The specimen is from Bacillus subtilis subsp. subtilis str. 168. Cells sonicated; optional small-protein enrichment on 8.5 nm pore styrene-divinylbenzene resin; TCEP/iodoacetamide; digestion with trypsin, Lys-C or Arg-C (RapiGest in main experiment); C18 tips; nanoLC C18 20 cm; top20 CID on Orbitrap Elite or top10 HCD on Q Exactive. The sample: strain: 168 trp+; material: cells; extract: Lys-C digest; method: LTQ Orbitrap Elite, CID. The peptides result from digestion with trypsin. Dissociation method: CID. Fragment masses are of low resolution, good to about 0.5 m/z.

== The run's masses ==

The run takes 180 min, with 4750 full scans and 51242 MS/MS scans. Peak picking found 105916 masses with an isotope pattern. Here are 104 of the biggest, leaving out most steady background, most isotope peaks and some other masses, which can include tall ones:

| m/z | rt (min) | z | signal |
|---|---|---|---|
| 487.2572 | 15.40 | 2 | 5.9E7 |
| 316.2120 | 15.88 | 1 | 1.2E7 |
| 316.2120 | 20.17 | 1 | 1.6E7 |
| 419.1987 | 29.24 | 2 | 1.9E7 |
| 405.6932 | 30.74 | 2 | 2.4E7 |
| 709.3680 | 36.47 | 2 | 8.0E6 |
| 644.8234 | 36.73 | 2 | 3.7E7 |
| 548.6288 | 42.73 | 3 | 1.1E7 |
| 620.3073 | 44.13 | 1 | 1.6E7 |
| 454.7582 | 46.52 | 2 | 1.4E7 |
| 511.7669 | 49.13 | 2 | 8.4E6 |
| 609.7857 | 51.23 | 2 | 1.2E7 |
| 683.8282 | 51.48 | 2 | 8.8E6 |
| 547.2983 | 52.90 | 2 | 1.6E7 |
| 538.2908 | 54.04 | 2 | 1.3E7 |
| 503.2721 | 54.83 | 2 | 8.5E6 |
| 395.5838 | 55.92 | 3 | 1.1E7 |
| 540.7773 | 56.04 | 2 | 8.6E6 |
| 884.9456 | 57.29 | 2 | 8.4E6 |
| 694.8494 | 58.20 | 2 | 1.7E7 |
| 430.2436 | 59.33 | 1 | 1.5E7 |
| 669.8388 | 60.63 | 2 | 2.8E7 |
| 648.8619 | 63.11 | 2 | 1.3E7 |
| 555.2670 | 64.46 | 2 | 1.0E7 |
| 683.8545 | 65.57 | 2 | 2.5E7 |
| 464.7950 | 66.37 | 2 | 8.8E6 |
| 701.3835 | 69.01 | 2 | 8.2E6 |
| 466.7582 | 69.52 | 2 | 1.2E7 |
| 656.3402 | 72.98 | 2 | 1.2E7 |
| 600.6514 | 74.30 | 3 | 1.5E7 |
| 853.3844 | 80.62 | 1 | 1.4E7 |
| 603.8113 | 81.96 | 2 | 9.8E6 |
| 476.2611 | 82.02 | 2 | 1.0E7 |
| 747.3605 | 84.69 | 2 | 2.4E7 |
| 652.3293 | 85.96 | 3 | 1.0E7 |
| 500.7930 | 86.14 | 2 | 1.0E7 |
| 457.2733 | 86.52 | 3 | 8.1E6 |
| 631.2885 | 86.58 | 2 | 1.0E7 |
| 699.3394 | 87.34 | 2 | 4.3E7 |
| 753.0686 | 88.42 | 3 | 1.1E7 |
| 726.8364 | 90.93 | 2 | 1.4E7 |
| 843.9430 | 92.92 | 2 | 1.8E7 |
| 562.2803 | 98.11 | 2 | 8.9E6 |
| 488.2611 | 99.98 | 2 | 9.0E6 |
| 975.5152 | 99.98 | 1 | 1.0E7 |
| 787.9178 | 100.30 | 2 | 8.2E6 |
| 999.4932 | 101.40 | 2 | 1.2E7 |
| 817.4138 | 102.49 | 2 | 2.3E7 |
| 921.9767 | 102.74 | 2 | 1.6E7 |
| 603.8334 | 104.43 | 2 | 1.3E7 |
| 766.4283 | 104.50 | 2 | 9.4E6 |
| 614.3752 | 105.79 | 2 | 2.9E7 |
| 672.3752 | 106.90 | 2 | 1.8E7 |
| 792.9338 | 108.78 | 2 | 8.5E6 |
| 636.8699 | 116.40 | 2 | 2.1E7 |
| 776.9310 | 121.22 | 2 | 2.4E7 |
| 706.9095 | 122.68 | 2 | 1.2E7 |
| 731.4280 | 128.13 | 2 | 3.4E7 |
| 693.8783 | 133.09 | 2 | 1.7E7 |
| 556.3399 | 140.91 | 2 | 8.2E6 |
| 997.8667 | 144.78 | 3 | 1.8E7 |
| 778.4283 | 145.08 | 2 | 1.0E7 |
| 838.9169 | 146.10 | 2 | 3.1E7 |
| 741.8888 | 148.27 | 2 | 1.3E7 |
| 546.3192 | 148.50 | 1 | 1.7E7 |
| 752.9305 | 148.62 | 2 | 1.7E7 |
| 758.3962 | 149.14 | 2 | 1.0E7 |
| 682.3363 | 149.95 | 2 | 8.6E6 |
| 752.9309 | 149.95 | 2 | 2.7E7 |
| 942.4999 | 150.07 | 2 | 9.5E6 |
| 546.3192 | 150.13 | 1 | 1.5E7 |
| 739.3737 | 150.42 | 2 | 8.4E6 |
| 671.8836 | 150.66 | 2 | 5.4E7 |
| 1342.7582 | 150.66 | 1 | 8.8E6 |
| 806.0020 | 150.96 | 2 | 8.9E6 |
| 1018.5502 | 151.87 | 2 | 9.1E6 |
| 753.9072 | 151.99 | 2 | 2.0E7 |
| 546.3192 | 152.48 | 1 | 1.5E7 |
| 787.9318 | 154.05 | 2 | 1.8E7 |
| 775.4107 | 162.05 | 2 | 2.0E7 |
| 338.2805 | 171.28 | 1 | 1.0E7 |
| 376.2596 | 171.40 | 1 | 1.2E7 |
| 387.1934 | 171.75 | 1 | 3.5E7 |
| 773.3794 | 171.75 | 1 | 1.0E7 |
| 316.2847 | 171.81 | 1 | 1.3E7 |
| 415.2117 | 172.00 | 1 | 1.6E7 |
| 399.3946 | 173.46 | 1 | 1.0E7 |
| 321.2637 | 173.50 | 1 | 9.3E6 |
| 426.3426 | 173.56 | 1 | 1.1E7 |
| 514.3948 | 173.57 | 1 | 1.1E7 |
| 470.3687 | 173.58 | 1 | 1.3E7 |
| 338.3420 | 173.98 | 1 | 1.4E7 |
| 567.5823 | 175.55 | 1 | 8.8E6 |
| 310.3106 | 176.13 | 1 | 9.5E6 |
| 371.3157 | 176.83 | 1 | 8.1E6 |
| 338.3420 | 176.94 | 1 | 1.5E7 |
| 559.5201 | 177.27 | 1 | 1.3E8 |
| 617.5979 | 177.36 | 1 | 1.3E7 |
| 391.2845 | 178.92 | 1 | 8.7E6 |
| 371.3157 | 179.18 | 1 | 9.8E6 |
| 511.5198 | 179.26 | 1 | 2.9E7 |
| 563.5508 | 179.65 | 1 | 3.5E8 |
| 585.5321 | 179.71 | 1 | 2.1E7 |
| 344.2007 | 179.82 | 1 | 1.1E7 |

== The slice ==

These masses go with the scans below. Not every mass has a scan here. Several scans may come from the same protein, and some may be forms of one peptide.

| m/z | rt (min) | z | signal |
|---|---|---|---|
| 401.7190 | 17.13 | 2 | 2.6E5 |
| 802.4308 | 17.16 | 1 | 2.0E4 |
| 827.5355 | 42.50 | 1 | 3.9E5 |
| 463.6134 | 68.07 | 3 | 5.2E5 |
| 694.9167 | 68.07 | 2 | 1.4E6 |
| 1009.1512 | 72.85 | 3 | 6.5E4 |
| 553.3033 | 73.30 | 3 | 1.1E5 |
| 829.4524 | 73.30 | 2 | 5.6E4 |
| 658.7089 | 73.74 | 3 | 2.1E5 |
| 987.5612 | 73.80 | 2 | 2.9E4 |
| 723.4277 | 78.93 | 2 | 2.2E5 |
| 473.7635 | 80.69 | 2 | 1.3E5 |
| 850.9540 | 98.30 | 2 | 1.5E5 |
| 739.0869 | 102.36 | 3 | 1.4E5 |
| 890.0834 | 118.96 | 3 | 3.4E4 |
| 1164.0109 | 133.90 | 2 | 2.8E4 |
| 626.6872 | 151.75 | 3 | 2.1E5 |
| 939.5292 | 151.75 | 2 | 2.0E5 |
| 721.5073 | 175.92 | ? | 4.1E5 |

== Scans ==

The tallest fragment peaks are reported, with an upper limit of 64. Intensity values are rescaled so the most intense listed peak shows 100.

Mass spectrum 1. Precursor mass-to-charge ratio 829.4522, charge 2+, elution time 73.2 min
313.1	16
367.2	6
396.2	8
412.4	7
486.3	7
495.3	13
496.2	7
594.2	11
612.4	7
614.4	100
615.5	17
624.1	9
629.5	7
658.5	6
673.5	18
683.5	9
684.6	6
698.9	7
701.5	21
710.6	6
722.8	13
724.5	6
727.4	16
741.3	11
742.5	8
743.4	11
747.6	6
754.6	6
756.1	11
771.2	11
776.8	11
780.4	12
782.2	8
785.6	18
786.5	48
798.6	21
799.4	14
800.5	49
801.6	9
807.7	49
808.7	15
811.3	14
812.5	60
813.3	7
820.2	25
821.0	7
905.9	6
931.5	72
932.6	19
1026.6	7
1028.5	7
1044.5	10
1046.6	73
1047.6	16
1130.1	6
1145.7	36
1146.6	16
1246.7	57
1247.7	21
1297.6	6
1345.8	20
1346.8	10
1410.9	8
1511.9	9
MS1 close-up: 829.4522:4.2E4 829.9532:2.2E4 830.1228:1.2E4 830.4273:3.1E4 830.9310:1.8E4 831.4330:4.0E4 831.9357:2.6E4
What it could be:
1. VNVVTVDMGEPRLTK	99%
From: Diaminopimelate epimerase (dapF, O32114)
Assigned peaks: b3 313.1 | b4 412.4 | b5-H2O 495.3 | b6 612.4 | y5 614.4 | y5 M+1 615.5 | y11++ 624.1 | y12++ 673.5 | y13++ 722.8 | b7 727.4 | y6 743.4 | y14-H2O++ 771.2 | y7 800.5 | y7 M+1 801.6 | y8 931.5 | y8 M+1 932.6 | b10-H2O 1026.6 | y9-H2O 1028.5 | b10 1044.5 | y9 1046.6 | y9 M+1 1047.6 | y10 1145.7 | y10 M+1 1146.6 | y11 1246.7 | y11 M+1 1247.7 | b12 1297.6 | y12 1345.8 | y12 M+1 1346.8 | b13 1410.9 | b14 1511.9

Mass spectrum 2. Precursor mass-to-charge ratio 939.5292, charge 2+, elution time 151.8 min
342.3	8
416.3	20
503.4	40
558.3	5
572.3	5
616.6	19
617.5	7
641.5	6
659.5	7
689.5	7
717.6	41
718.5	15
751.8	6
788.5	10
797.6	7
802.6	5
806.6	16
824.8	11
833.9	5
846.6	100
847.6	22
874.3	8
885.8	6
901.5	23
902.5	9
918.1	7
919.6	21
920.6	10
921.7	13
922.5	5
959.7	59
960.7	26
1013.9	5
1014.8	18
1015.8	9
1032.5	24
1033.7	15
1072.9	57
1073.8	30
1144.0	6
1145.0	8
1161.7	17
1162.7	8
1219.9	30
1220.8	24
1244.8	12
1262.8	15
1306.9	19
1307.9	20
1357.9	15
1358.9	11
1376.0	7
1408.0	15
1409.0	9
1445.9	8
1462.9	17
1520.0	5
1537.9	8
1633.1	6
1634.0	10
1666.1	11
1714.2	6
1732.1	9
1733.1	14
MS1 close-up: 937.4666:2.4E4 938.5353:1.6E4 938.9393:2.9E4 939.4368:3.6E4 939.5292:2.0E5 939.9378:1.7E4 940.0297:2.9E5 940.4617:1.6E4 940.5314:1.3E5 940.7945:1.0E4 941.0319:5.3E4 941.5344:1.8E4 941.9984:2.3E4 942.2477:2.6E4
What it could be:
1. LVEETSFLIETLSGLVK	99%
From: Diaminopimelate epimerase (dapF, O32114)
Assigned peaks: y4 416.3 | y5 503.4 | y6 616.6 | y6 M+1 617.5 | b6-H2O 641.5 | b6 659.5 | y7 717.6 | y7 M+1 718.5 | b7-H2O 788.5 | b7 806.6 | y15-H2O++ 824.8 | y8 846.6 | y8 M+1 847.6 | b8-H2O 901.5 | b8-H2O M+1 902.5 | b8 919.6 | b8 M+1 920.6 | y9 959.7 | y9 M+1 960.7 | y10 1072.9 | y10 M+1 1073.8 | b10 1161.7 | b10 M+1 1162.7 | y11 1219.9 | y11 M+1 1220.8 | b11-H2O 1244.8 | b11 1262.8 | y12 1306.9 | b12 1376.0 | y13 1408.0 | y13 M+1 1409.0 | b13-NH3 1445.9 | b13 1462.9 | b15 1633.1 | y15 1666.1 | b16-H2O 1714.2 | b16 1732.1

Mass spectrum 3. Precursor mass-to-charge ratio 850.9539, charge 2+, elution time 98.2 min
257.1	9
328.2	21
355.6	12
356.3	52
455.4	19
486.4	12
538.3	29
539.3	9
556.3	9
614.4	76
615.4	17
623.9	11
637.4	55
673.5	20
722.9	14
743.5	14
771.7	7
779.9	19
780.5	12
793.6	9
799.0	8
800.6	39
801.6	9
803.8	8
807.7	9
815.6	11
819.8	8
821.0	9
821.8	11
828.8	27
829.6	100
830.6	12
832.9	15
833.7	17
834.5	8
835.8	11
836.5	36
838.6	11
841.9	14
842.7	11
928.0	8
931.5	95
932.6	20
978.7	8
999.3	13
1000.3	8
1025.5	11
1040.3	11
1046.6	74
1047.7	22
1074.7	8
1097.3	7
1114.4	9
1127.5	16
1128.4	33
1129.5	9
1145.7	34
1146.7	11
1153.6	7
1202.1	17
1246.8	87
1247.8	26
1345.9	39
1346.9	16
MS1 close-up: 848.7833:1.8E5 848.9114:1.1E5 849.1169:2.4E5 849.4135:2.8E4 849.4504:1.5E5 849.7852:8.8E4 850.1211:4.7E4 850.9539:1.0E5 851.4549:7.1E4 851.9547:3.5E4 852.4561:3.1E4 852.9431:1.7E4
Compared with scan 1, the neutral mass is about 43.00 Da heavier. The peaks in common include scan 1's y8, y9, y10, y11, y11++, y12, y12++ and y13++. Moved by the same mass: that scan's b3 to 356.3, b4 to 455.4.
What it could be:
1. [Carbamyl]-VNVVTVDMGEPRLTK	85%
2. another sequence or form	15%
From: Diaminopimelate epimerase (dapF, O32114)
Assigned peaks: b2 257.1 | a3 328.2 | b3 356.3 | b4 455.4 | b5-H2O 538.3 | b5 556.3 | y5 614.4 | y5 M+1 615.4 | y11++ 623.9 | b6-H2O 637.4 | y12++ 673.5 | y13++ 722.9 | y6 743.5 | y7 800.6 | y7 M+1 801.6 | parent-H2O++ 841.9 | y8 931.5 | y8 M+1 932.6 | y9 1046.6 | y9 M+1 1047.7 | y10 1145.7 | y10 M+1 1146.7 | y11 1246.8 | y11 M+1 1247.8 | y12 1345.9 | y12 M+1 1346.9

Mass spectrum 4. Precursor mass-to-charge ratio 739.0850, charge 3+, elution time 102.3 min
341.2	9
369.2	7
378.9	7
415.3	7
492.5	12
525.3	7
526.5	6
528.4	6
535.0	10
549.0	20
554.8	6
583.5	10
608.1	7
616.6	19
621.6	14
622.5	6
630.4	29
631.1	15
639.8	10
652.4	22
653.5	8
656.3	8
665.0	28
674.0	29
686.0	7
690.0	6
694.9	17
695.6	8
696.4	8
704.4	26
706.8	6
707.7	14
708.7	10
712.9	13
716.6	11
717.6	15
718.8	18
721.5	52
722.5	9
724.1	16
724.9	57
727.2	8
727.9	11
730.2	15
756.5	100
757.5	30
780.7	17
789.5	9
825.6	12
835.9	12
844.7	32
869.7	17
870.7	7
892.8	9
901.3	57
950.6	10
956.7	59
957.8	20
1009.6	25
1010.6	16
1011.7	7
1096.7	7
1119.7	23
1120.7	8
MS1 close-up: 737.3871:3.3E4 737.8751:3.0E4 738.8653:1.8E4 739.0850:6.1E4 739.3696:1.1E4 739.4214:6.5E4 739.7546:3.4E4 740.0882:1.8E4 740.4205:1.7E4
What it could be:
1. ADEVLQK[Carbamyl]RLYSLPNVTVVK	85%
2. another sequence or form	15%
From: NADH dehydrogenase (ahpF, P42974)
Assigned peaks: y7++ 378.9 | b4 415.3 | b8++ 492.5 | b9++ 549.0 | y11-H2O++ 608.1 | b10-H2O++ 621.6 | b10++ 630.4 | b6 656.3 | b11-H2O++ 665.0 | b11++ 674.0 | y12-H2O++ 686.0 | y12++ 694.9 | b12-H2O++ 721.5 | y7 756.5 | y7 M+1 757.5 | y13++ 780.7 | y14++ 844.7 | y8 869.7 | y8 M+1 870.7 | y15++ 901.3 | y16++ 950.6 | y9 956.7 | y9 M+1 957.8 | b9 1096.7 | y10 1119.7 | y10 M+1 1120.7

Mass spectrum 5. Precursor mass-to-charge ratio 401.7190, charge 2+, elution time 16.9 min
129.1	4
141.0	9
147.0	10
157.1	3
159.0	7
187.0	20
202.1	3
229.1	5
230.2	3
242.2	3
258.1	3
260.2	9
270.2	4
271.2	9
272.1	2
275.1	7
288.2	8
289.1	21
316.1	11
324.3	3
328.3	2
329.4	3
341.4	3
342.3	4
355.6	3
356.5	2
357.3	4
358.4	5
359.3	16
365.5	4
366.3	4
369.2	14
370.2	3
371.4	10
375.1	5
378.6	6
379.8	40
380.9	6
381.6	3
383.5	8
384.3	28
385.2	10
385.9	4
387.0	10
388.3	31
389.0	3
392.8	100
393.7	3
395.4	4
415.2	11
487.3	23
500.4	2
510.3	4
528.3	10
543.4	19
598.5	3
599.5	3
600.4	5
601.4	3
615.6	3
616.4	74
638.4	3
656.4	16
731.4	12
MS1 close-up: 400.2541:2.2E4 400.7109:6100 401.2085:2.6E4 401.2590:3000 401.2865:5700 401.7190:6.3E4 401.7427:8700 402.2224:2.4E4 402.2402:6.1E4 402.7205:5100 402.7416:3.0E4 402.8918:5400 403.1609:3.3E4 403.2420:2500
What it could be:
1. ADEVLQK	98%
From: NADH dehydrogenase (ahpF, P42974)
Assigned peaks: y1-H2O 129.1 | y1 147.0 | a2 159.0 | b2 187.0 | y2-NH3 258.1 | y2 275.1 | a3 288.2 | b3 316.1 | y3 388.3 | parent-H2O++ 392.8 | b4 415.2 | y4 487.3 | b5-H2O 510.3 | b5 528.3 | y5-H2O 598.5 | y5 616.4 | b6 656.4 | y6 731.4

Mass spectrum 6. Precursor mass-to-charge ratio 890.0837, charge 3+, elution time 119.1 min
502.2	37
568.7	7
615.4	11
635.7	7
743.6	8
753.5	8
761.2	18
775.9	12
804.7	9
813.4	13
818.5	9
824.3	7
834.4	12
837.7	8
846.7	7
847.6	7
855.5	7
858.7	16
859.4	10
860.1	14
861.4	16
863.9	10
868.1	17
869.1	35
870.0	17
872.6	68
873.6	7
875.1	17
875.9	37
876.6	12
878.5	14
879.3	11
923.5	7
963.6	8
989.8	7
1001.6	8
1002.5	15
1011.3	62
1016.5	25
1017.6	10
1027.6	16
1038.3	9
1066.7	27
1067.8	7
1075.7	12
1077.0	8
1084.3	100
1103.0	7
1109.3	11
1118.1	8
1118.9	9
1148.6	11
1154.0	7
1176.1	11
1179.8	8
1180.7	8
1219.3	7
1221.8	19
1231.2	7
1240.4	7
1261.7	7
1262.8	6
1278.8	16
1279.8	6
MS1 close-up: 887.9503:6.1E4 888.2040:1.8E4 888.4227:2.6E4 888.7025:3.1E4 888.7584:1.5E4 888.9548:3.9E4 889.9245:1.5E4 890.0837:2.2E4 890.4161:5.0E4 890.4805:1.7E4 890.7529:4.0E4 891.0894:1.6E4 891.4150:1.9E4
What it could be:
1. [Carbamyl]-MHGLGNSYIYVNQFEEQLPEEK	30%
2. another sequence or form	70%
From: Diaminopimelate epimerase (dapF, O32114), if the peptide is right
Assigned peaks: y4 502.2 | y5 615.4 | y6 743.6 | b13++ 761.2 | b14++ 834.4 | y7-NH3 855.5 | y7 872.6 | y7 M+1 873.6 | b16++ 963.6 | y8 1001.6 | b9 1016.5 | b9 M+1 1017.6 | b17++ 1027.6 | b18++ 1084.3 | y9 1148.6 | b11 1278.8 | b11 M+1 1279.8

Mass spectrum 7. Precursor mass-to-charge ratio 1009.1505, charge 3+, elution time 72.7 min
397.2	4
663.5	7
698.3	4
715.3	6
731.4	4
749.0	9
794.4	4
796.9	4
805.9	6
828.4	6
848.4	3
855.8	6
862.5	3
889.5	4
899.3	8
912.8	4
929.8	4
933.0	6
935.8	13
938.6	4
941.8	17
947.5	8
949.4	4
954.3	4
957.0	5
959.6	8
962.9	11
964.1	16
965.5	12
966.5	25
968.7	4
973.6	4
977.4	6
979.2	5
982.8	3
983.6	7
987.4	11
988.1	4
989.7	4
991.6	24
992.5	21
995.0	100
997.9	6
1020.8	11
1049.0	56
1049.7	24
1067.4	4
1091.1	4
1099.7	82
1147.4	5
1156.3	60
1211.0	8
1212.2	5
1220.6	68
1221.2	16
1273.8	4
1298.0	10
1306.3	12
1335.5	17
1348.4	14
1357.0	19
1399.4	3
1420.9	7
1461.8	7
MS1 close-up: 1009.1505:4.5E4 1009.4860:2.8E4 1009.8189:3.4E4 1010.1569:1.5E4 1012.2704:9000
What it could be:
1. NAQTK[Carbamyl]EITGDQSVNGITYVDRETGEEK	80%
2. [Carbamyl]-NAQTKEITGDQSVNGITYVDRETGEEK	5%
From: NADH dehydrogenase (ahpF, P42974)
Assigned peaks for the first candidate: b4-H2O 397.2 | b6-NH3 698.3 | b6 715.3 | y13++ 749.0 | y14++ 805.9 | b7 828.4 | y7 848.4 | y16++ 899.3 | y17++ 962.9 | y26-H2O+++ or y26-NH3+++ 965.5 | y18++ 1020.8 | y19++ 1049.0 | y20++ 1099.7 | y21++ 1156.3 | y22++ 1220.6 | y23++ 1306.3 | y24++ 1357.0 | y25++ 1420.9

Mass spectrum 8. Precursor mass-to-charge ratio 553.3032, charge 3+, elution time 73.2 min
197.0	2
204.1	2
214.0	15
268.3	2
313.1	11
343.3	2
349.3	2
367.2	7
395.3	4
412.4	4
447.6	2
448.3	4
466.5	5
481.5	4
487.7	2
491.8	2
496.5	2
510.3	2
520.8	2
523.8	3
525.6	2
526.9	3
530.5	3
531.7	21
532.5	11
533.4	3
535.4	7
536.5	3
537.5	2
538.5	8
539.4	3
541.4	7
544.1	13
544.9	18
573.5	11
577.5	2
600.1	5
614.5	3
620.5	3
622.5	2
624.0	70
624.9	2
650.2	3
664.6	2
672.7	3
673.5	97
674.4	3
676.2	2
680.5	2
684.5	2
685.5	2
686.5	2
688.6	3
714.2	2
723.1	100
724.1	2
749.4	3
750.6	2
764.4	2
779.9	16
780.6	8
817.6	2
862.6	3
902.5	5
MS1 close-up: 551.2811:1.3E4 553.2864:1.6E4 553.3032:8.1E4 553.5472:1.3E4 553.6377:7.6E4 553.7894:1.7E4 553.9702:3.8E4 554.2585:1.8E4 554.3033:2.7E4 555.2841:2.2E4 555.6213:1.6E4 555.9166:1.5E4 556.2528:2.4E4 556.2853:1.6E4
Same neutral mass as scan 1, in a different charge state and at about the same time. Recurring here: that scan's b3, y11++, y12++ and y13++.
What it could be:
1. VNVVTVDMGEPRLTK	99%
From: Diaminopimelate epimerase (dapF, O32114)
Assigned peaks: b2 214.0 | b3 313.1 | y9++ 523.8 | y10++ 573.5 | y11++ 624.0 | y12++ 673.5 | y13++ 723.1 | y14++ 779.9

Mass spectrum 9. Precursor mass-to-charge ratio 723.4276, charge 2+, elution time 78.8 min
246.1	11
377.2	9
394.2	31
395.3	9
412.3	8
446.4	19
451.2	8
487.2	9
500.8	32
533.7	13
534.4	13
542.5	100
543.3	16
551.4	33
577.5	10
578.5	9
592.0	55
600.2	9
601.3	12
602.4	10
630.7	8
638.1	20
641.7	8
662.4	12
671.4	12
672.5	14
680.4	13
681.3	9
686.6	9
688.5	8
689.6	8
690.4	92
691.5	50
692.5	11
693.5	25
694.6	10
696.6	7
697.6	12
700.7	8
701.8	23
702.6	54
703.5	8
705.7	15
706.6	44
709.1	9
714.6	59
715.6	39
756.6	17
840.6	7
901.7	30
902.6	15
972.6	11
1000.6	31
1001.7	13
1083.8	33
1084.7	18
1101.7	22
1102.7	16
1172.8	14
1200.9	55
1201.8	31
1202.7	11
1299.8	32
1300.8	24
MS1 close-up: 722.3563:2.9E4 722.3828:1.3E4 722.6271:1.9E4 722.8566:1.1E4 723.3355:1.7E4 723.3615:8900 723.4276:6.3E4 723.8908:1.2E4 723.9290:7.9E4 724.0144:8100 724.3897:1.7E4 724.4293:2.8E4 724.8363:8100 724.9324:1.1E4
What it could be:
1. [Carbamidomethyl]-RLYSLPNVTVVK	30%
2. another sequence or form	70%
From: NADH dehydrogenase (ahpF, P42974), if the peptide is right
Assigned peaks: y2 246.1 | y4 446.4 | b8++ 500.8 | b9++ or y10-H2O++ 551.4 | a5 662.4 | b5-H2O 672.5 | b5 690.4 | b5 M+1 691.5 | parent-H2O++ 714.6 | y7 756.6 | b7 901.7 | b7 M+1 902.6 | a8 972.6 | b8 1000.6 | b8 M+1 1001.7 | b9 1101.7 | b11 1299.8 | b11 M+1 1300.8

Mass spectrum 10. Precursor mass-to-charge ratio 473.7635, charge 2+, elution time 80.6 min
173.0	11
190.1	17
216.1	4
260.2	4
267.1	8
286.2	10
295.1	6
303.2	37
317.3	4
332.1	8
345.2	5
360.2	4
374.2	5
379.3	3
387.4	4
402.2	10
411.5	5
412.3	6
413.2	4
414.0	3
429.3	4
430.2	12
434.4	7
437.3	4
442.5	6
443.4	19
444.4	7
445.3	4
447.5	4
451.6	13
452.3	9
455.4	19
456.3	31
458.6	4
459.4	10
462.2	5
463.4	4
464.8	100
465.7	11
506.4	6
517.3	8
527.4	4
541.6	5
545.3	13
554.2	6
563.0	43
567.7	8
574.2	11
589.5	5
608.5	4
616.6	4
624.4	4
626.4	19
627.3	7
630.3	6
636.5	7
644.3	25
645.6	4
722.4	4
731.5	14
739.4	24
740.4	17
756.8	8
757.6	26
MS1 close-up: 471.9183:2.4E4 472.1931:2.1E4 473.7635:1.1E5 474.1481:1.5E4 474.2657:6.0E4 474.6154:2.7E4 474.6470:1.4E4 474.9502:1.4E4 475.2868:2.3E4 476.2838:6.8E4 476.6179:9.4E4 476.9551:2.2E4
What it could be: unknown

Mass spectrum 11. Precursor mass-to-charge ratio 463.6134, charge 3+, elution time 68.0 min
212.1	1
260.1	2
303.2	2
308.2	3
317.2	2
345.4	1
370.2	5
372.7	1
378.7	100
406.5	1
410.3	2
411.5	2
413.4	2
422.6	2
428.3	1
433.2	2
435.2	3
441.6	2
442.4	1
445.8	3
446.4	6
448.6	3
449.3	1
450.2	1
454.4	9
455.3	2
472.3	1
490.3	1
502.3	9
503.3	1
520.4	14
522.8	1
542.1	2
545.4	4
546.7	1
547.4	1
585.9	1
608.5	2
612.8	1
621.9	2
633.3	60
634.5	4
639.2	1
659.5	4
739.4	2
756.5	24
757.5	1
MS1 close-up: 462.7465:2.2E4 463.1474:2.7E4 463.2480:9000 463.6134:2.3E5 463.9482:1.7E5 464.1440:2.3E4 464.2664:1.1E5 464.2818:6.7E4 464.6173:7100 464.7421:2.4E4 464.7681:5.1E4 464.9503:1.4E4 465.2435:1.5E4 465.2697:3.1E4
What it could be:
1. RLYSLPNVTVVK	99%
From: NADH dehydrogenase (ahpF, P42974)
Assigned peaks: b5++ 317.2 | y7++ 378.7 | b3 433.2 | y8++ 435.2 | y4 446.4 | b4-H2O 502.3 | b4-H2O M+1 503.3 | b4 520.4 | y5 545.4 | b11++ 621.9 | b5 633.3 | b5 M+1 634.5 | y6 659.5 | y7-NH3 739.4 | y7 756.5 | y7 M+1 757.5

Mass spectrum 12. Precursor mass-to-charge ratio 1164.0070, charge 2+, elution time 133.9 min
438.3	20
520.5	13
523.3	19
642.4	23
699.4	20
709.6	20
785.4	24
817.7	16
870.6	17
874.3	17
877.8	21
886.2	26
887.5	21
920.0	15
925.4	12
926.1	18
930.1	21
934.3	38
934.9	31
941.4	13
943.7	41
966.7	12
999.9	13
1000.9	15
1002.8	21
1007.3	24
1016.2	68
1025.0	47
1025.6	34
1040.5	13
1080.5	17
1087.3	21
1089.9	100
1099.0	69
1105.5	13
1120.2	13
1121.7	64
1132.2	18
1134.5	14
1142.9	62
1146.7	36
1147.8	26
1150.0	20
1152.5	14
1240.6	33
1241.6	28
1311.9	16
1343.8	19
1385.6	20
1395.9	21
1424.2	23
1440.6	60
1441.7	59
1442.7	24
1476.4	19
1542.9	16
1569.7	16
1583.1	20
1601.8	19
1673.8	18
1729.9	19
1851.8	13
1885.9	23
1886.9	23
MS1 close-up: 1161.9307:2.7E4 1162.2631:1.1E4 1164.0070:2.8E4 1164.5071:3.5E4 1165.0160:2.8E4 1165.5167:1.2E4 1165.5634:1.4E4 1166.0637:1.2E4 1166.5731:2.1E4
What it could be:
1. DNGHVMMTGPAETVC[Carbamidomethyl]EGVYFL	99%
From: Diaminopimelate epimerase (dapF, O32114)
Assigned peaks: b5 or y4-H2O 523.3 | b7 785.4 | b8 886.2 | y7 887.5 | b9-H2O 925.4 | b9 or b18++ 943.7 | b19++ 1025.0 | b10 1040.5 | y9 1087.3 | b12 1240.6 | b12 M+1 1241.6 | b14 1440.6 | y13 1441.7 | y13 M+1 1442.7 | y14 1542.9 | y15 1673.8 | b16 1729.9 | b18 1885.9 | b18 M+1 1886.9

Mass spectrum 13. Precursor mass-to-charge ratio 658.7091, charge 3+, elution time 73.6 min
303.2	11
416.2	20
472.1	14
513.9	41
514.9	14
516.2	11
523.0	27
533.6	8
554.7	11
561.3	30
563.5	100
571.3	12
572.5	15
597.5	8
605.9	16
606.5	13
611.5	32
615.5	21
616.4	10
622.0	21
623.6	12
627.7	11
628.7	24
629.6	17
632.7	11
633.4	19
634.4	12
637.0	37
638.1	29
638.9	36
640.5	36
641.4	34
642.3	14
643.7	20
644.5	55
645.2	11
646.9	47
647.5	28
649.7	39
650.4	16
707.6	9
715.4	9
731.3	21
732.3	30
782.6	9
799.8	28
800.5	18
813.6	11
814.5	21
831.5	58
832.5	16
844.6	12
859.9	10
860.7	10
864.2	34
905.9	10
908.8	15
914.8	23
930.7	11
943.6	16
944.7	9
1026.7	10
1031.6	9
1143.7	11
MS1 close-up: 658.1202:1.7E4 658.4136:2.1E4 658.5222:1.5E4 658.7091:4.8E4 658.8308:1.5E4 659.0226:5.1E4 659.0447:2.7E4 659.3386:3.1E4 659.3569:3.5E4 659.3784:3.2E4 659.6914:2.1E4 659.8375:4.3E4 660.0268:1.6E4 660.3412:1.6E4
Relative to scan 11, the neutral mass is about 585.29 Da heavier. Shared peaks include scan 11's b5 and b11++. Shifted by that mass: scan 11's y4 to 1031.6 (y9 here).
What it could be:
1. RLYSLPNVTVVK[Carbamyl]NAQTK	90%
From: NADH dehydrogenase (ahpF, P42974)
Assigned peaks: b8++ or b12+++ 472.1 | b9-H2O++ 513.9 | y9++ 516.2 | b9++ 523.0 | y5 561.3 | b10++ 572.5 | b11++ 622.0 | b5 633.4 | b12++ 707.6 | y6-NH3 715.4 | y6 732.3 | b14++ 799.8 | y7 831.5 | y7 M+1 832.5 | b15++ 864.2 | b16++ 914.8 | y8 930.7 | b8 943.6 | b8 M+1 944.7 | y9 1031.6 | b10 1143.7

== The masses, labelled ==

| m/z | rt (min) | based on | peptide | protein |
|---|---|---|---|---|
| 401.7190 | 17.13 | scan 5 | ADEVLQK | ahpF |
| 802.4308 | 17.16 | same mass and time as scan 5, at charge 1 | ADEVLQK | ahpF |
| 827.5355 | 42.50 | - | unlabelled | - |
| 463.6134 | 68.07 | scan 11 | RLYSLPNVTVVK | ahpF |
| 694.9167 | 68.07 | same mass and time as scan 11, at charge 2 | RLYSLPNVTVVK | ahpF |
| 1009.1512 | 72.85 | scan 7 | NAQTK[Carbamyl]EITGDQSVNGITYVDRETGEEK (site uncertain) | ahpF |
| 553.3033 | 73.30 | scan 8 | VNVVTVDMGEPRLTK | dapF |
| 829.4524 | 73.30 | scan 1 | VNVVTVDMGEPRLTK | dapF |
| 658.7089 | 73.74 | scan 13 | RLYSLPNVTVVK[Carbamyl]NAQTK | ahpF |
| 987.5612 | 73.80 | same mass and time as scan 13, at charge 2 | RLYSLPNVTVVK[Carbamyl]NAQTK | ahpF |
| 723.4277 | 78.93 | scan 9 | [Carbamidomethyl]-RLYSLPNVTVVK (only a guess) | ahpF, if the peptide is right |
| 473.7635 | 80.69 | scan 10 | unlabelled | - |
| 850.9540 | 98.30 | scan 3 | [Carbamyl]-VNVVTVDMGEPRLTK | dapF |
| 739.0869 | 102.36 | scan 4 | ADEVLQK[Carbamyl]RLYSLPNVTVVK | ahpF |
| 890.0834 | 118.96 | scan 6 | [Carbamyl]-MHGLGNSYIYVNQFEEQLPEEK (only a guess) | dapF, if the peptide is right |
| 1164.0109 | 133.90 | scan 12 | DNGHVMMTGPAETVC[Carbamidomethyl]EGVYFL | dapF |
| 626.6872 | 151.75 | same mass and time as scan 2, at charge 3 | LVEETSFLIETLSGLVK | dapF |
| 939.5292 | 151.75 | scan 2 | LVEETSFLIETLSGLVK | dapF |
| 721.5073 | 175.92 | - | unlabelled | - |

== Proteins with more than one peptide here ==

- Scans 1, 2, 3, 8 and 12: 3 peptides of Diaminopimelate epimerase (dapF, O32114). These scans cover residues 92-108, 118-132 and 264-284 of its 284 residues. Scan 6 may belong here too.
- Scans 4, 5, 7, 11 and 13: 5 peptides of NADH dehydrogenase (ahpF, P42974). These scans cover residues 384-429 of its 509 residues. Scan 9 may belong here too.